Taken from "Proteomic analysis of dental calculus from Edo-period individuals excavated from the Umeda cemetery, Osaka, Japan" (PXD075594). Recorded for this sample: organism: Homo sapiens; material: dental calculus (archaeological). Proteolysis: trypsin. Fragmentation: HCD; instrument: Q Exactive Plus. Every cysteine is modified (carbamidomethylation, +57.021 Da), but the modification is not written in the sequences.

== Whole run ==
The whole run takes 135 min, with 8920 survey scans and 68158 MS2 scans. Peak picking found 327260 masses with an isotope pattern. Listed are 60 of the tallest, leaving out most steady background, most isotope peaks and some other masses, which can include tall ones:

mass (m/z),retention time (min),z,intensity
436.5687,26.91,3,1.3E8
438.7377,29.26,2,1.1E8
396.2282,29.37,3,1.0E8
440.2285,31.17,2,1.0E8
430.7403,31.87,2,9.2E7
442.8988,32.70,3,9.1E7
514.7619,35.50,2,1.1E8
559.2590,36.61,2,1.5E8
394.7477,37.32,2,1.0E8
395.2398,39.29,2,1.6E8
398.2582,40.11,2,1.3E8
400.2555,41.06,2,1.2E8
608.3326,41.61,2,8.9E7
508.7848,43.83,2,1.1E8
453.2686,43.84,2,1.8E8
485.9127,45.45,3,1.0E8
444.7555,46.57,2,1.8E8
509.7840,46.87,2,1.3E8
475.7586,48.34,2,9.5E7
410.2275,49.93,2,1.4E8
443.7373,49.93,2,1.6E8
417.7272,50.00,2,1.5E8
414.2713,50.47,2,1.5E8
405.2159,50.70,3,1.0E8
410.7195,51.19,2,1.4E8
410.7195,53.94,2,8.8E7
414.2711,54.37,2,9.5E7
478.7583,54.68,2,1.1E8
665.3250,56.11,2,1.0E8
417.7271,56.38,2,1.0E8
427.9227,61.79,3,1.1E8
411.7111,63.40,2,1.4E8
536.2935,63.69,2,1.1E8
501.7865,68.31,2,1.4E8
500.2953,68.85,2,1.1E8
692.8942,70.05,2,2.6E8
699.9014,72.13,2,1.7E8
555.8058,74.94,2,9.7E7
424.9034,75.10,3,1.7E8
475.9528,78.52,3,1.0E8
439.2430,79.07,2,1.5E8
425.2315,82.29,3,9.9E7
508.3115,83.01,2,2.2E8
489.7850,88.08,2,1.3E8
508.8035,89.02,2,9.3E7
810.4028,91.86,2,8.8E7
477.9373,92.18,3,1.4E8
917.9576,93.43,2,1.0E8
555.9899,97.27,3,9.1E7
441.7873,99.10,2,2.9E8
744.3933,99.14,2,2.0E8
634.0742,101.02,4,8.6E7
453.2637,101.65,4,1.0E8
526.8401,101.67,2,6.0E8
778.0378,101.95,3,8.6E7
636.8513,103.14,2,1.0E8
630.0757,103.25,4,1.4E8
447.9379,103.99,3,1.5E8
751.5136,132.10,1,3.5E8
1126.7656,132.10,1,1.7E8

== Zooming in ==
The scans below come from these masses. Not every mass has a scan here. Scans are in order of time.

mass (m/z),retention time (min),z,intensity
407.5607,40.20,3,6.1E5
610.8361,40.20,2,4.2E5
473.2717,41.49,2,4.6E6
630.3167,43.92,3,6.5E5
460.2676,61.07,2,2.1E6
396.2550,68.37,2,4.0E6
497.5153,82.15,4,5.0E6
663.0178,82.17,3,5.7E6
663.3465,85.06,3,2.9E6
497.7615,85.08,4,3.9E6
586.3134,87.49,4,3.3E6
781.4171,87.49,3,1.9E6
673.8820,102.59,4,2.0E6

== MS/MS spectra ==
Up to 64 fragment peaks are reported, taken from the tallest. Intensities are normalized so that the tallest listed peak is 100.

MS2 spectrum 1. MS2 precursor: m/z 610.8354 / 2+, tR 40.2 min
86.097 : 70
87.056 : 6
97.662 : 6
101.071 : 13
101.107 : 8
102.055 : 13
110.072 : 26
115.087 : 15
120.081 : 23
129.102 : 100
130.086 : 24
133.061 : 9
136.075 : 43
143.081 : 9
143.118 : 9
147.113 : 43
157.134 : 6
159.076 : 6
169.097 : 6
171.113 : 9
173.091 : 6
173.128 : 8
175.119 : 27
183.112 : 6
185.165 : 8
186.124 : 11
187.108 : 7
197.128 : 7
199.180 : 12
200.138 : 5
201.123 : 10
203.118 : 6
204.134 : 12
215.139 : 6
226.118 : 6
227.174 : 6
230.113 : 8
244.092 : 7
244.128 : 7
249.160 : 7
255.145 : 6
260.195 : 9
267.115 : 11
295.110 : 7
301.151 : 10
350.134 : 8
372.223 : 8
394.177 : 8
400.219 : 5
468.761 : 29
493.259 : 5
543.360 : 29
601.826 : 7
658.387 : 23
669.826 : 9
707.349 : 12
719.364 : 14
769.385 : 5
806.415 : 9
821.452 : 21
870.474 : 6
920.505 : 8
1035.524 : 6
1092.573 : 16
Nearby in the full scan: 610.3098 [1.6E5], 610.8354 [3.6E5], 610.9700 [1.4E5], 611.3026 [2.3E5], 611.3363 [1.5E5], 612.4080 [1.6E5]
Call: KGDVYN(+0.98)AVVVR
Est. probability: 0.99
What each peak is: a1 101.107 | immonium Y 136.075 | b2-17 169.097 | y1 175.119 | b2 186.124 | b3 301.151 | internal YN(+0.98)A 350.134 | a4 372.223 | b4 400.219 | y5 543.360 | precursor-18^2+ 601.826 | y6 658.387 | y7 821.452 | y10 1092.573

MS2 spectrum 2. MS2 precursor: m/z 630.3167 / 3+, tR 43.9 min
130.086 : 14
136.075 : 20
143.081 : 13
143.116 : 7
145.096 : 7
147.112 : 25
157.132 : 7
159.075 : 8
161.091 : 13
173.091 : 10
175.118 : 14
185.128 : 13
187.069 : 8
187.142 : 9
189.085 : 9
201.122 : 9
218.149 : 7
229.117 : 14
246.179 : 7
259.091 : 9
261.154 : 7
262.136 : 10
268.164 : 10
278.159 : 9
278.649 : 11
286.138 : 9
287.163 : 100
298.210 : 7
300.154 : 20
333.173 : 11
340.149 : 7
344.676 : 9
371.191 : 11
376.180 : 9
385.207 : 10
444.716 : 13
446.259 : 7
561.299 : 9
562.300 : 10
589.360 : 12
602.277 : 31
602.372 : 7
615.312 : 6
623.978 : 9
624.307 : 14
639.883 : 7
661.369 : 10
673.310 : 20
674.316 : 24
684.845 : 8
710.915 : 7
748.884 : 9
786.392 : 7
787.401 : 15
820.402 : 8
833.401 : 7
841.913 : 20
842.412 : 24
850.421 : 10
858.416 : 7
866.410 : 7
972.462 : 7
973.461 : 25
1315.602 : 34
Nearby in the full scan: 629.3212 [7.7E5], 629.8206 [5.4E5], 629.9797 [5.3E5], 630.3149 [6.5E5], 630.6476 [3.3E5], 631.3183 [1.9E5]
Call: STGEQIVREAEDQRNR via the M+1 peak
Est. probability: 0.70
What each peak is: a2 161.091 | y1 175.118 | b2 189.085 | y4-17^2+ 278.649 | y4^2+ 287.163 | y5^2+ 344.676 | internal EQI 371.191 | y7^2+ 444.716 | precursor-18^3+ 623.978 | precursor-17^3+ 624.307 | y11-17^2+ 684.845 | y12-17^2+ 748.884 | y14-17^2+ 841.913 | y14-17^2+ 13C 842.412 | y14^2+ 850.421 | b12 1315.602

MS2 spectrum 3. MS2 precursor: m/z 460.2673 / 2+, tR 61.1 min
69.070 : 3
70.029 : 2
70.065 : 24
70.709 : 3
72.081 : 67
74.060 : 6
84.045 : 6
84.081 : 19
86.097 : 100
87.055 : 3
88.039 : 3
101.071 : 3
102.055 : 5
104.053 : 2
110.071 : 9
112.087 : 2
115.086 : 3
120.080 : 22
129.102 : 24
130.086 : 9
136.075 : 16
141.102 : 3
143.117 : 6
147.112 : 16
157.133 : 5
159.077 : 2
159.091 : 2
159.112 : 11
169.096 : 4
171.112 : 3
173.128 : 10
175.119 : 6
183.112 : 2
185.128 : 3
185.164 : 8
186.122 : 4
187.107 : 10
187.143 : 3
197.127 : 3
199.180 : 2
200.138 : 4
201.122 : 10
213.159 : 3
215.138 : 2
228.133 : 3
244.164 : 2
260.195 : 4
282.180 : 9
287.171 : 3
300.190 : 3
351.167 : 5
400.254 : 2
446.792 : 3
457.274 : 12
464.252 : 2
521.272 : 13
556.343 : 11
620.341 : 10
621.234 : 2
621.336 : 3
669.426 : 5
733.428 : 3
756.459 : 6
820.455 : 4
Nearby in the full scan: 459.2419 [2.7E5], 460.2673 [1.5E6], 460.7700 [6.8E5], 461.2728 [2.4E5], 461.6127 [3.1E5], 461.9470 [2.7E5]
Call: VSIVGIGM(+15.99)K
Est. probability: 0.50
Runners-up: VSIVGLGM(+15.99)K, 0.50
What each peak is (best match): immonium V 72.081 | immonium K-17 84.081 | immonium L/I 86.097 | immonium M 104.053 | y1-18 129.102 | y1-17 130.086 | internal GI-28 143.117 | y1 147.112 | a2 159.112 | b2-18 169.096 | internal GI 171.112 | internal SI-28 173.128 | internal SI-18 183.112 | internal IV-28 185.164 | b2 187.107 | internal SI 201.122 | internal IV 213.159 | internal GIG 228.133 | b3-18 282.180 | y3-64 287.171 | b3 300.190 | y3 351.167 | y4-64 400.254 | y5-64 457.274 | y4 464.252 | y5 521.272 | y6-64 556.343 | y6 620.341 | y7-64 669.426 | y7 733.428 | y8-64 756.459 | y8 820.455

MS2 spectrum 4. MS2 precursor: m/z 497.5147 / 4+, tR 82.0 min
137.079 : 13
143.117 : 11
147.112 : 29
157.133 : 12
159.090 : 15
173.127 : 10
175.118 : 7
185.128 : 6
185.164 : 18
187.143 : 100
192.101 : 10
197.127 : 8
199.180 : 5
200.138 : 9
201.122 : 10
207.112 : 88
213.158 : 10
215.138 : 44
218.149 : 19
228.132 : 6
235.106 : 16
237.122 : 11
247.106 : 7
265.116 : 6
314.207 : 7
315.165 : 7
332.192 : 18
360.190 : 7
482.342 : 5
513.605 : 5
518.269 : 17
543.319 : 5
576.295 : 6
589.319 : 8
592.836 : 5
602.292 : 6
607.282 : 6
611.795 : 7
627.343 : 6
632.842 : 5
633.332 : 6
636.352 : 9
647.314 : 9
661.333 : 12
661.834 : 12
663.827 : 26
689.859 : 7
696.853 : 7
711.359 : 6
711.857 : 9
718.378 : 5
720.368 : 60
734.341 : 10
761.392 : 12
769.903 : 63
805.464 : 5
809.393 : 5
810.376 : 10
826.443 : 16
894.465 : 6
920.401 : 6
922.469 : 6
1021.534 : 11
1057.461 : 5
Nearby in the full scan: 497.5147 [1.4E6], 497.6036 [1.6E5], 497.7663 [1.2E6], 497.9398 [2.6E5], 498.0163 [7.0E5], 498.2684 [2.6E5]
Call: AYTLVLLRHGESEWNAK
Est. probability: 0.99
What each peak is: y1 147.112 | immonium W 159.090 | internal LV-28 185.164 | internal TL-28 187.143 | internal TL-18 197.127 | y2-18 200.138 | y2-17 201.122 | a2 207.112 | internal LV 213.158 | internal TL 215.138 | y2 218.149 | b2 235.106 | internal YT-28 237.122 | internal YT-18 247.106 | internal YT 265.116 | internal TLV 314.207 | y3-17 315.165 | y3 332.192 | internal VLLR 482.342 | y13^3+ 513.605 | y4 518.269 | y10^2+ 607.282 | y5 647.314 | y11^2+ 663.827 | y12-18^2+ 711.359 | y12-17^2+ 711.857 | y12^2+ 720.368 | y6 734.341 | y13-17^2+ 761.392 | y13^2+ 769.903 | y14^2+ 826.443 | y8 920.401 | y9 1057.461

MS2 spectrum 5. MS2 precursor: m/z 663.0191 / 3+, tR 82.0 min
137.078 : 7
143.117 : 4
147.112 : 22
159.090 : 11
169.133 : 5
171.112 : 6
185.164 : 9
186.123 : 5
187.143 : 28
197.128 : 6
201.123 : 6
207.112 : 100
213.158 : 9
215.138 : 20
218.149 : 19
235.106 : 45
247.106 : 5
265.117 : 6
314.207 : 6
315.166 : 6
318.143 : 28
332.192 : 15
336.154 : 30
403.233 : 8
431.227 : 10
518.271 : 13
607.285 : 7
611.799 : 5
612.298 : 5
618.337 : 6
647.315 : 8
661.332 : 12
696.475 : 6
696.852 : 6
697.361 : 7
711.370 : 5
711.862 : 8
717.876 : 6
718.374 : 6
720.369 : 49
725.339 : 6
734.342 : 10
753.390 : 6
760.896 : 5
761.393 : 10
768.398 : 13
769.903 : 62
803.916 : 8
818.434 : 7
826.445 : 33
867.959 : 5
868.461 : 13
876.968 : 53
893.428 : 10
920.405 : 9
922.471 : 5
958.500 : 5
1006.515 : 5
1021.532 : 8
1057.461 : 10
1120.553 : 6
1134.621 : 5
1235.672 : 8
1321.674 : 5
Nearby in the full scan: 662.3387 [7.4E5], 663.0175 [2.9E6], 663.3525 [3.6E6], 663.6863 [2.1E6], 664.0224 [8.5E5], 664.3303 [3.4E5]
Same neutral mass as scan 4, at another charge and at about the same time. Recurring here: that scan's y5, y6, y8, y9, y10^2+, y12^2+, y13^2+ and y14^2+.
Call: AYTLVLLRHGESEWNAK
Est. probability: 0.99
What each peak is: y1 147.112 | immonium W 159.090 | internal LV-28 185.164 | internal TL-28 187.143 | internal TL-18 197.128 | y2-17 201.123 | a2 207.112 | internal LV 213.158 | internal TL 215.138 | y2 218.149 | b2 235.106 | internal YT-18 247.106 | internal YT 265.117 | internal TLV 314.207 | y3-17 315.166 | b3-18 318.143 | y3 332.192 | b3 336.154 | b4-18 431.227 | y4 518.271 | y10^2+ 607.285 | y5 647.315 | y12-18^2+ 711.370 | y12-17^2+ 711.862 | y12^2+ 720.369 | y6 734.342 | y13-18^2+ 760.896 | y13-17^2+ 761.393 | y13^2+ 769.903 | y14^2+ 826.445 | y15-18^2+ 867.959 | y15-17^2+ 868.461 | y15^2+ 876.968 | y8 920.405 | y16^2+ 958.500 | y9 1057.461 | b11-18 1235.672

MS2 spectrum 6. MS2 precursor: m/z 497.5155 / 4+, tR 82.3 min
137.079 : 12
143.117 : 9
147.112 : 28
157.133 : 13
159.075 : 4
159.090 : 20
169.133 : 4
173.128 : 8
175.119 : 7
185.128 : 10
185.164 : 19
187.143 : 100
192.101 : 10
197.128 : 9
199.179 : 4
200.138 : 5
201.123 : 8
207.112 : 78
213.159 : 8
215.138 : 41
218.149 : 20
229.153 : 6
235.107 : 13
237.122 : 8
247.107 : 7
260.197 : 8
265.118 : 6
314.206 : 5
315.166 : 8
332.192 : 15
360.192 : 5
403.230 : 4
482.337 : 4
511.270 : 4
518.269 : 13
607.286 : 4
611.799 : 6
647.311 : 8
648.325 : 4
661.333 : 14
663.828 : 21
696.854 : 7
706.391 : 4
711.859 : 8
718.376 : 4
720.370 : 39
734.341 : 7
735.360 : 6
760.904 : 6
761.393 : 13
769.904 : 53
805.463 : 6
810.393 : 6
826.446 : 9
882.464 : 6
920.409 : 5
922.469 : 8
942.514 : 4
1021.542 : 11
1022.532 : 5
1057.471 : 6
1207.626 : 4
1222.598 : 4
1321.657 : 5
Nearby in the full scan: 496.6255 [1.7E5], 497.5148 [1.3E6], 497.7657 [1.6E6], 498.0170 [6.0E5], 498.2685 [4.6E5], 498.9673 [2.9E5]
Same neutral mass as scan 5, in a different charge state and at about the same time. The peaks in common include scan 5's y5, y6, y8, y9, y10^2+, y12^2+, y13^2+ and y14^2+.
Call: AYTLVLLRHGESEWNAK
Est. probability: 0.99
What each peak is: y1 147.112 | immonium W 159.090 | internal LV-28 185.164 | internal TL-28 187.143 | internal TL-18 197.128 | y2-18 200.138 | y2-17 201.123 | a2 207.112 | internal LV 213.159 | internal TL 215.138 | y2 218.149 | b2 235.107 | internal YT-28 237.122 | internal YT-18 247.107 | internal YT 265.118 | internal TLV 314.206 | y3-17 315.166 | y3 332.192 | y4 518.269 | y10^2+ 607.286 | y5 647.311 | y11^2+ 663.828 | y12-17^2+ 711.859 | y12^2+ 720.370 | y6 734.341 | y13-18^2+ 760.904 | y13-17^2+ 761.393 | y13^2+ 769.904 | y14^2+ 826.446 | y8 920.409 | y9 1057.471

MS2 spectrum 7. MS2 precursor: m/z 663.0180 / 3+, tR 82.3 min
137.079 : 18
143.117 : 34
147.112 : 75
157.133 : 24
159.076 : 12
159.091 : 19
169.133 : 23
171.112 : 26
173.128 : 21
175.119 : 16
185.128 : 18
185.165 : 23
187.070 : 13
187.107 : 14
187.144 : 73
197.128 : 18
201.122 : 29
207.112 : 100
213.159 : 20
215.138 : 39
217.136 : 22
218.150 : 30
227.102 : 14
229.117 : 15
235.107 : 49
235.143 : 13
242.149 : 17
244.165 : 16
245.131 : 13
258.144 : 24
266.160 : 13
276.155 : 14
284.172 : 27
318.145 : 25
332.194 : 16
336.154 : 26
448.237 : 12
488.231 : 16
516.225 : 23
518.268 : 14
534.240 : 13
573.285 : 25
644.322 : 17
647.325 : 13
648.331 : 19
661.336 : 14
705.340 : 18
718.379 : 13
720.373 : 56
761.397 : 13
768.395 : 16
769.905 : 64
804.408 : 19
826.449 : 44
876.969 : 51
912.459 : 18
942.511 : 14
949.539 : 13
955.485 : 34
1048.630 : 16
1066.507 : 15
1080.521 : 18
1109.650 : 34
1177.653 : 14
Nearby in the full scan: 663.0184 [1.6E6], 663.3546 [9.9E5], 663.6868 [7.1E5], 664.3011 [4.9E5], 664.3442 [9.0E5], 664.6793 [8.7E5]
Same neutral mass as scan 6, in a different charge state and at about the same time. The peaks in common include scan 6's b2, y1, y2, y3, y4, y12^2+, y13^2+ and y14^2+.
Call: AYTLVLLRHGESEWNAK
Est. probability: 0.99
What each peak is: y1 147.112 | internal GE-28 159.076 | immonium W 159.091 | internal LV-28 185.165 | internal GE 187.070 | internal TL-28 187.144 | internal TL-18 197.128 | y2-17 201.122 | a2 207.112 | internal LV 213.159 | internal TL 215.138 | y2 218.150 | b2 235.107 | b3-18 318.145 | y3 332.194 | b3 336.154 | y4 518.268 | y12^2+ 720.373 | y13-17^2+ 761.397 | y13^2+ 769.905 | y14^2+ 826.449 | y15^2+ 876.969 | b16-17^2+ 912.459

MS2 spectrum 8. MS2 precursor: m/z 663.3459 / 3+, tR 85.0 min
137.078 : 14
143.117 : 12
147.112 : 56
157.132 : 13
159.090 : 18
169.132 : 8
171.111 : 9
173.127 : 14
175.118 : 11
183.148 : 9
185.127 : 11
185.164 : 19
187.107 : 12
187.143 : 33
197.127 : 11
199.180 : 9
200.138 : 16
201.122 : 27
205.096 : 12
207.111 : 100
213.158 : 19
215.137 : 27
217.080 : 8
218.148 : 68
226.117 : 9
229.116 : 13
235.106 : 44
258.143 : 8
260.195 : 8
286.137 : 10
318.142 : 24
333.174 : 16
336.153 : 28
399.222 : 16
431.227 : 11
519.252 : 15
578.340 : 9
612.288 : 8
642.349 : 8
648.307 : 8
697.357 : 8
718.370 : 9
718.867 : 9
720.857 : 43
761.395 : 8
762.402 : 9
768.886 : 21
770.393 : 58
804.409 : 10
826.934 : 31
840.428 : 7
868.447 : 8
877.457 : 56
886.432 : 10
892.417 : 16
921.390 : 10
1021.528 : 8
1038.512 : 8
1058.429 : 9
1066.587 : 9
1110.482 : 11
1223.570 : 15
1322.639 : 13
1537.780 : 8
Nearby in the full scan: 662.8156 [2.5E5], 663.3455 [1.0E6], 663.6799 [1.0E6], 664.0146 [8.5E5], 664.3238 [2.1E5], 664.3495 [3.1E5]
Compared with scan 5, this peptide measures about 0.98 Da heavier. The peaks in common include that scan's b2, b3, y1 and y2. Moved by the same mass, divided by the ion's charge: that scan's y3 to 333.174, y4 to 519.252, y8 to 921.390, y12^2+ to 720.857, y13^2+ to 770.393.
Call: AYTLVLLRHGESEWN(+0.98)AK
Est. probability: 0.99
What each peak is: y1 147.112 | immonium W 159.090 | internal LV-28 185.164 | internal TL-28 187.143 | internal TL-18 197.127 | y2-18 200.138 | y2-17 201.122 | a2 207.111 | internal LV 213.158 | internal TL 215.137 | internal ES 217.080 | y2 218.148 | b2 235.106 | b3-18 318.142 | y3 333.174 | b3 336.153 | b4-18 431.227 | y4 519.252 | y12^2+ 720.857 | y13-18^2+ 761.395 | y13^2+ 770.393 | y14^2+ 826.934 | y15-18^2+ 868.447 | y15^2+ 877.457 | y8 921.390

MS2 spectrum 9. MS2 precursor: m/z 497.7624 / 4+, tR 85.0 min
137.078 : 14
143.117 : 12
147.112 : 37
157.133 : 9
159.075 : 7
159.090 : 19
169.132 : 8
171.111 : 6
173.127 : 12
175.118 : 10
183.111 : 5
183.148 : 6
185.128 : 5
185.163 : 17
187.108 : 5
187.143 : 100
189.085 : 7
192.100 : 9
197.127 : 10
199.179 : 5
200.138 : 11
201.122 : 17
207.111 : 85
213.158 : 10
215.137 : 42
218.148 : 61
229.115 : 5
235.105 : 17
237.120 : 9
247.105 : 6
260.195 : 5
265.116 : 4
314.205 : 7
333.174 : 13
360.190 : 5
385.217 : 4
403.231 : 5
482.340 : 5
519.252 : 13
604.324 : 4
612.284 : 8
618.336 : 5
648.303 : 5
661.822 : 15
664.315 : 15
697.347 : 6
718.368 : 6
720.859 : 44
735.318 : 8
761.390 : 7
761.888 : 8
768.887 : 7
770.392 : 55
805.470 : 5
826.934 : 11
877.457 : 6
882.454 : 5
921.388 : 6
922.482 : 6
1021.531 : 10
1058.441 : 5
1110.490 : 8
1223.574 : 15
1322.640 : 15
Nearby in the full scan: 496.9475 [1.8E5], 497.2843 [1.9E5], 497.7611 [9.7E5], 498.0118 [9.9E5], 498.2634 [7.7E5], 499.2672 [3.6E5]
The same neutral mass as scan 8, in a different charge state and at about the same time. Shared peaks include that scan's y2, y3, y4, y8, y12^2+, y13^2+, y14^2+ and y15^2+.
Call: AYTLVLLRHGESEWN(+0.98)AK
Est. probability: 0.99
What each peak is: y1 147.112 | immonium W 159.090 | internal LV-28 185.163 | internal TL-28 187.143 | internal TL-18 197.127 | y2-18 200.138 | y2-17 201.122 | a2 207.111 | internal LV 213.158 | internal TL 215.137 | y2 218.148 | b2 235.105 | internal YT-28 237.120 | internal YT-18 247.105 | internal YT 265.116 | internal TLV 314.205 | y3 333.174 | internal VLLR 482.340 | y4 519.252 | b11-18^2+ 618.336 | y11^2+ 664.315 | y12^2+ 720.859 | y6 735.318 | y13-18^2+ 761.390 | y13-17^2+ 761.888 | y13^2+ 770.392 | y14^2+ 826.934 | y15^2+ 877.457 | y8 921.388 | y9 1058.441

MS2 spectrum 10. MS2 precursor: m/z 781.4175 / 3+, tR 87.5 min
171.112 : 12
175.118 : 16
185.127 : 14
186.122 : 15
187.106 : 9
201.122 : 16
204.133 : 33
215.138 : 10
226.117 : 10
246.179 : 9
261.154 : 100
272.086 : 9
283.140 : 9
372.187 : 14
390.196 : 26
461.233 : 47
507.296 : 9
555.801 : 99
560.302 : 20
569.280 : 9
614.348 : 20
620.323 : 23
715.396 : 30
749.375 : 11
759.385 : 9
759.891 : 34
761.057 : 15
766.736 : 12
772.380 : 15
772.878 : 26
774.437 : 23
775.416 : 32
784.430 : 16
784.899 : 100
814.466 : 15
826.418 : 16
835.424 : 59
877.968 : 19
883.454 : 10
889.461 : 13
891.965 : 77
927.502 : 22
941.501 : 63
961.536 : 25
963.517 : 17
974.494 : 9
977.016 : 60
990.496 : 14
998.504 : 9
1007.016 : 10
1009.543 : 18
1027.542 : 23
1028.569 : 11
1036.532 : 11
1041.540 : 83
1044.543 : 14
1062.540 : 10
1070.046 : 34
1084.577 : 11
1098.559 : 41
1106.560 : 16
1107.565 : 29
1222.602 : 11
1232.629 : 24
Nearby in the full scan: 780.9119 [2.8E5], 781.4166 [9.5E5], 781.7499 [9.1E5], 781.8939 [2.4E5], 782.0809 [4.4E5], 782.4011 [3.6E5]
Call: IAQGIRERADELTDTIVAEGGK
Est. probability: 0.99
What each peak is: internal GI 171.112 | b2 185.127 | y2-18 186.122 | y2-17 187.106 | y2 204.133 | internal LT 215.138 | y3 261.154 | y4-18 372.187 | y4 390.196 | y5 461.233 | b10^2+ 555.801 | y6 560.302 | b11^2+ 620.323 | y8 774.437 | b14^2+ 784.899 | b15-18^2+ 826.418 | b15^2+ 835.424 | b16-17^2+ 883.454 | y9 889.461 | b16^2+ 891.965 | b17^2+ 941.501 | b18^2+ 977.016 | y10 990.496 | y19-17^2+ 1007.016 | b19^2+ 1041.540 | b20^2+ 1070.046 | b21^2+ 1098.559 | y21-17^2+ 1106.560 | b11-17 1222.602 | y12 1232.629

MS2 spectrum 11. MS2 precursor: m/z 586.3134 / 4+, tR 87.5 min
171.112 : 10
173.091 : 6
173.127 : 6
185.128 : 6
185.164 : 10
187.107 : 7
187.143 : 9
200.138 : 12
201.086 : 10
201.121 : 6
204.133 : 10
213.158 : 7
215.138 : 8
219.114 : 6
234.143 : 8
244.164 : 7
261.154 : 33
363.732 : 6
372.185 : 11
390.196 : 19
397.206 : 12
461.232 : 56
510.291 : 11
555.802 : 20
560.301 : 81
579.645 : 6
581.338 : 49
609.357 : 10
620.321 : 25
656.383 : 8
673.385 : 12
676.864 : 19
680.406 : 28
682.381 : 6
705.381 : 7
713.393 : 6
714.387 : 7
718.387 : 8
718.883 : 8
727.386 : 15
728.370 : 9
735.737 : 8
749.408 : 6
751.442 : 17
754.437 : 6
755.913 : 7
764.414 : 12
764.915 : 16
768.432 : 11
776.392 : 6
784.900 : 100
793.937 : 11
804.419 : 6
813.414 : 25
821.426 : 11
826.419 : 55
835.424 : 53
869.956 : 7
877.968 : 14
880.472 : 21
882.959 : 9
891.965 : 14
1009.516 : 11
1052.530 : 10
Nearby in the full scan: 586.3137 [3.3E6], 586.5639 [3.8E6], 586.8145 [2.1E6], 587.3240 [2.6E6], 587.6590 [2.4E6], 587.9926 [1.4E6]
The same neutral mass as scan 10, at another charge and at about the same time. Recurring here: that scan's b14^2+, b15^2+, b16^2+, y2, y3, y4, y5 and y6.
Call: IAQGIRERADELTDTIVAEGGK
Est. probability: 0.99
What each peak is: internal GI 171.112 | internal AE-28 173.091 | b2 185.128 | internal IV-28 185.164 | y2-17 187.107 | internal LT-28 187.143 | internal AE 201.086 | y2 204.133 | internal IV 213.158 | internal LT 215.138 | y3 261.154 | y4-18 372.185 | y4 390.196 | y5 461.232 | b10^2+ 555.802 | y6 560.301 | b11^2+ 620.321 | y7 673.385 | b12^2+ 676.864 | b13-18^2+ 718.387 | b13-18^2+ 13C 718.883 | b13^2+ 727.386 | b7 768.432 | b14-17^2+ 776.392 | b14^2+ 784.900 | b15-18^2+ 826.419 | b15^2+ 835.424 | b16-18^2+ 882.959 | b16^2+ 891.965

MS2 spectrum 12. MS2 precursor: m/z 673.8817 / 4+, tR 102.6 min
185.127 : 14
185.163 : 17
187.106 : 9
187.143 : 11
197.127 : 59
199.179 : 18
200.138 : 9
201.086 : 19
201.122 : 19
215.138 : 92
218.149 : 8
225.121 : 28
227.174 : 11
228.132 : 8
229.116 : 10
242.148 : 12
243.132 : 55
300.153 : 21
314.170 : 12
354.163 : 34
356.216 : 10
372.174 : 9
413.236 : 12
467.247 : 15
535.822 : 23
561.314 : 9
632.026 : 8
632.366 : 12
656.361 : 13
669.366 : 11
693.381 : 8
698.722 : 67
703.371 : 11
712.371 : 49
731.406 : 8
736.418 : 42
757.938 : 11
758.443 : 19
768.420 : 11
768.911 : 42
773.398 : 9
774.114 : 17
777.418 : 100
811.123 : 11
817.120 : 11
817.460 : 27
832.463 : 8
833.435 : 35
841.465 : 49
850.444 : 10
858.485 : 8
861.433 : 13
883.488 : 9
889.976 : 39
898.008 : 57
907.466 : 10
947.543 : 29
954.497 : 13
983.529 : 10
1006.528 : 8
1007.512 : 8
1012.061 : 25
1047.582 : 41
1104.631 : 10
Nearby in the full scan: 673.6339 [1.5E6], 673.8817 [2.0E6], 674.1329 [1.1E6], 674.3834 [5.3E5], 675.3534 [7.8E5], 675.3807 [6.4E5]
Call: EIELIAEVIKPAEADAQRRVIEAK via the M+1 peak
Est. probability: 0.99
What each peak is: internal IA 185.127 | internal LI-28 199.179 | y2-18 200.138 | internal AE 201.086 | y2-17 201.122 | a2 215.138 | y2 218.149 | b2-18 225.121 | internal LI 227.174 | internal EV 229.116 | b2 243.132 | internal AEV 300.153 | internal IAE 314.170 | b3-18 354.163 | internal IEL 356.216 | b3 372.174 | internal IAEV 413.236 | b4-18 467.247 | y9^2+ 535.822 | y15^3+ 561.314 | y17^3+ 632.026 | y17^3+ 13C 632.366 | precursor-17^4+ 669.366 | y12^2+ 693.381 | y19^3+ 698.722 | y20^3+ 736.418 | y14-18^2+ 768.420 | y14-17^2+ 768.911 | y21^3+ 774.114 | y14^2+ 777.418 | y22^3+ 817.120 | y22^3+ 13C 817.460 | y15-18^2+ 832.463 | y15^2+ 841.465 | y16^2+ 898.008 | y17^2+ 947.543 | y18^2+ 1012.061 | y19^2+ 1047.582

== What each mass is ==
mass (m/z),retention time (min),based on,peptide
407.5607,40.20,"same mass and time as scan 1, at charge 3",KGDVYN(+0.98)AVVVR
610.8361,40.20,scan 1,KGDVYN(+0.98)AVVVR
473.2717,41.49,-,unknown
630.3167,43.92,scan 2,STGEQIVREAEDQRNR via the M+1 peak (uncertain)
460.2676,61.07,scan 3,VSIVGIGM(+15.99)K (I or L uncertain)
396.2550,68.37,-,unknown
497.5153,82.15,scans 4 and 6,AYTLVLLRHGESEWNAK
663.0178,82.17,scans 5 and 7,AYTLVLLRHGESEWNAK
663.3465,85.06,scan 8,AYTLVLLRHGESEWN(+0.98)AK
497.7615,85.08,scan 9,AYTLVLLRHGESEWN(+0.98)AK
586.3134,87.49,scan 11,IAQGIRERADELTDTIVAEGGK
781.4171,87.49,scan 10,IAQGIRERADELTDTIVAEGGK
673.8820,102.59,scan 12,EIELIAEVIKPAEADAQRRVIEAK via the M+1 peak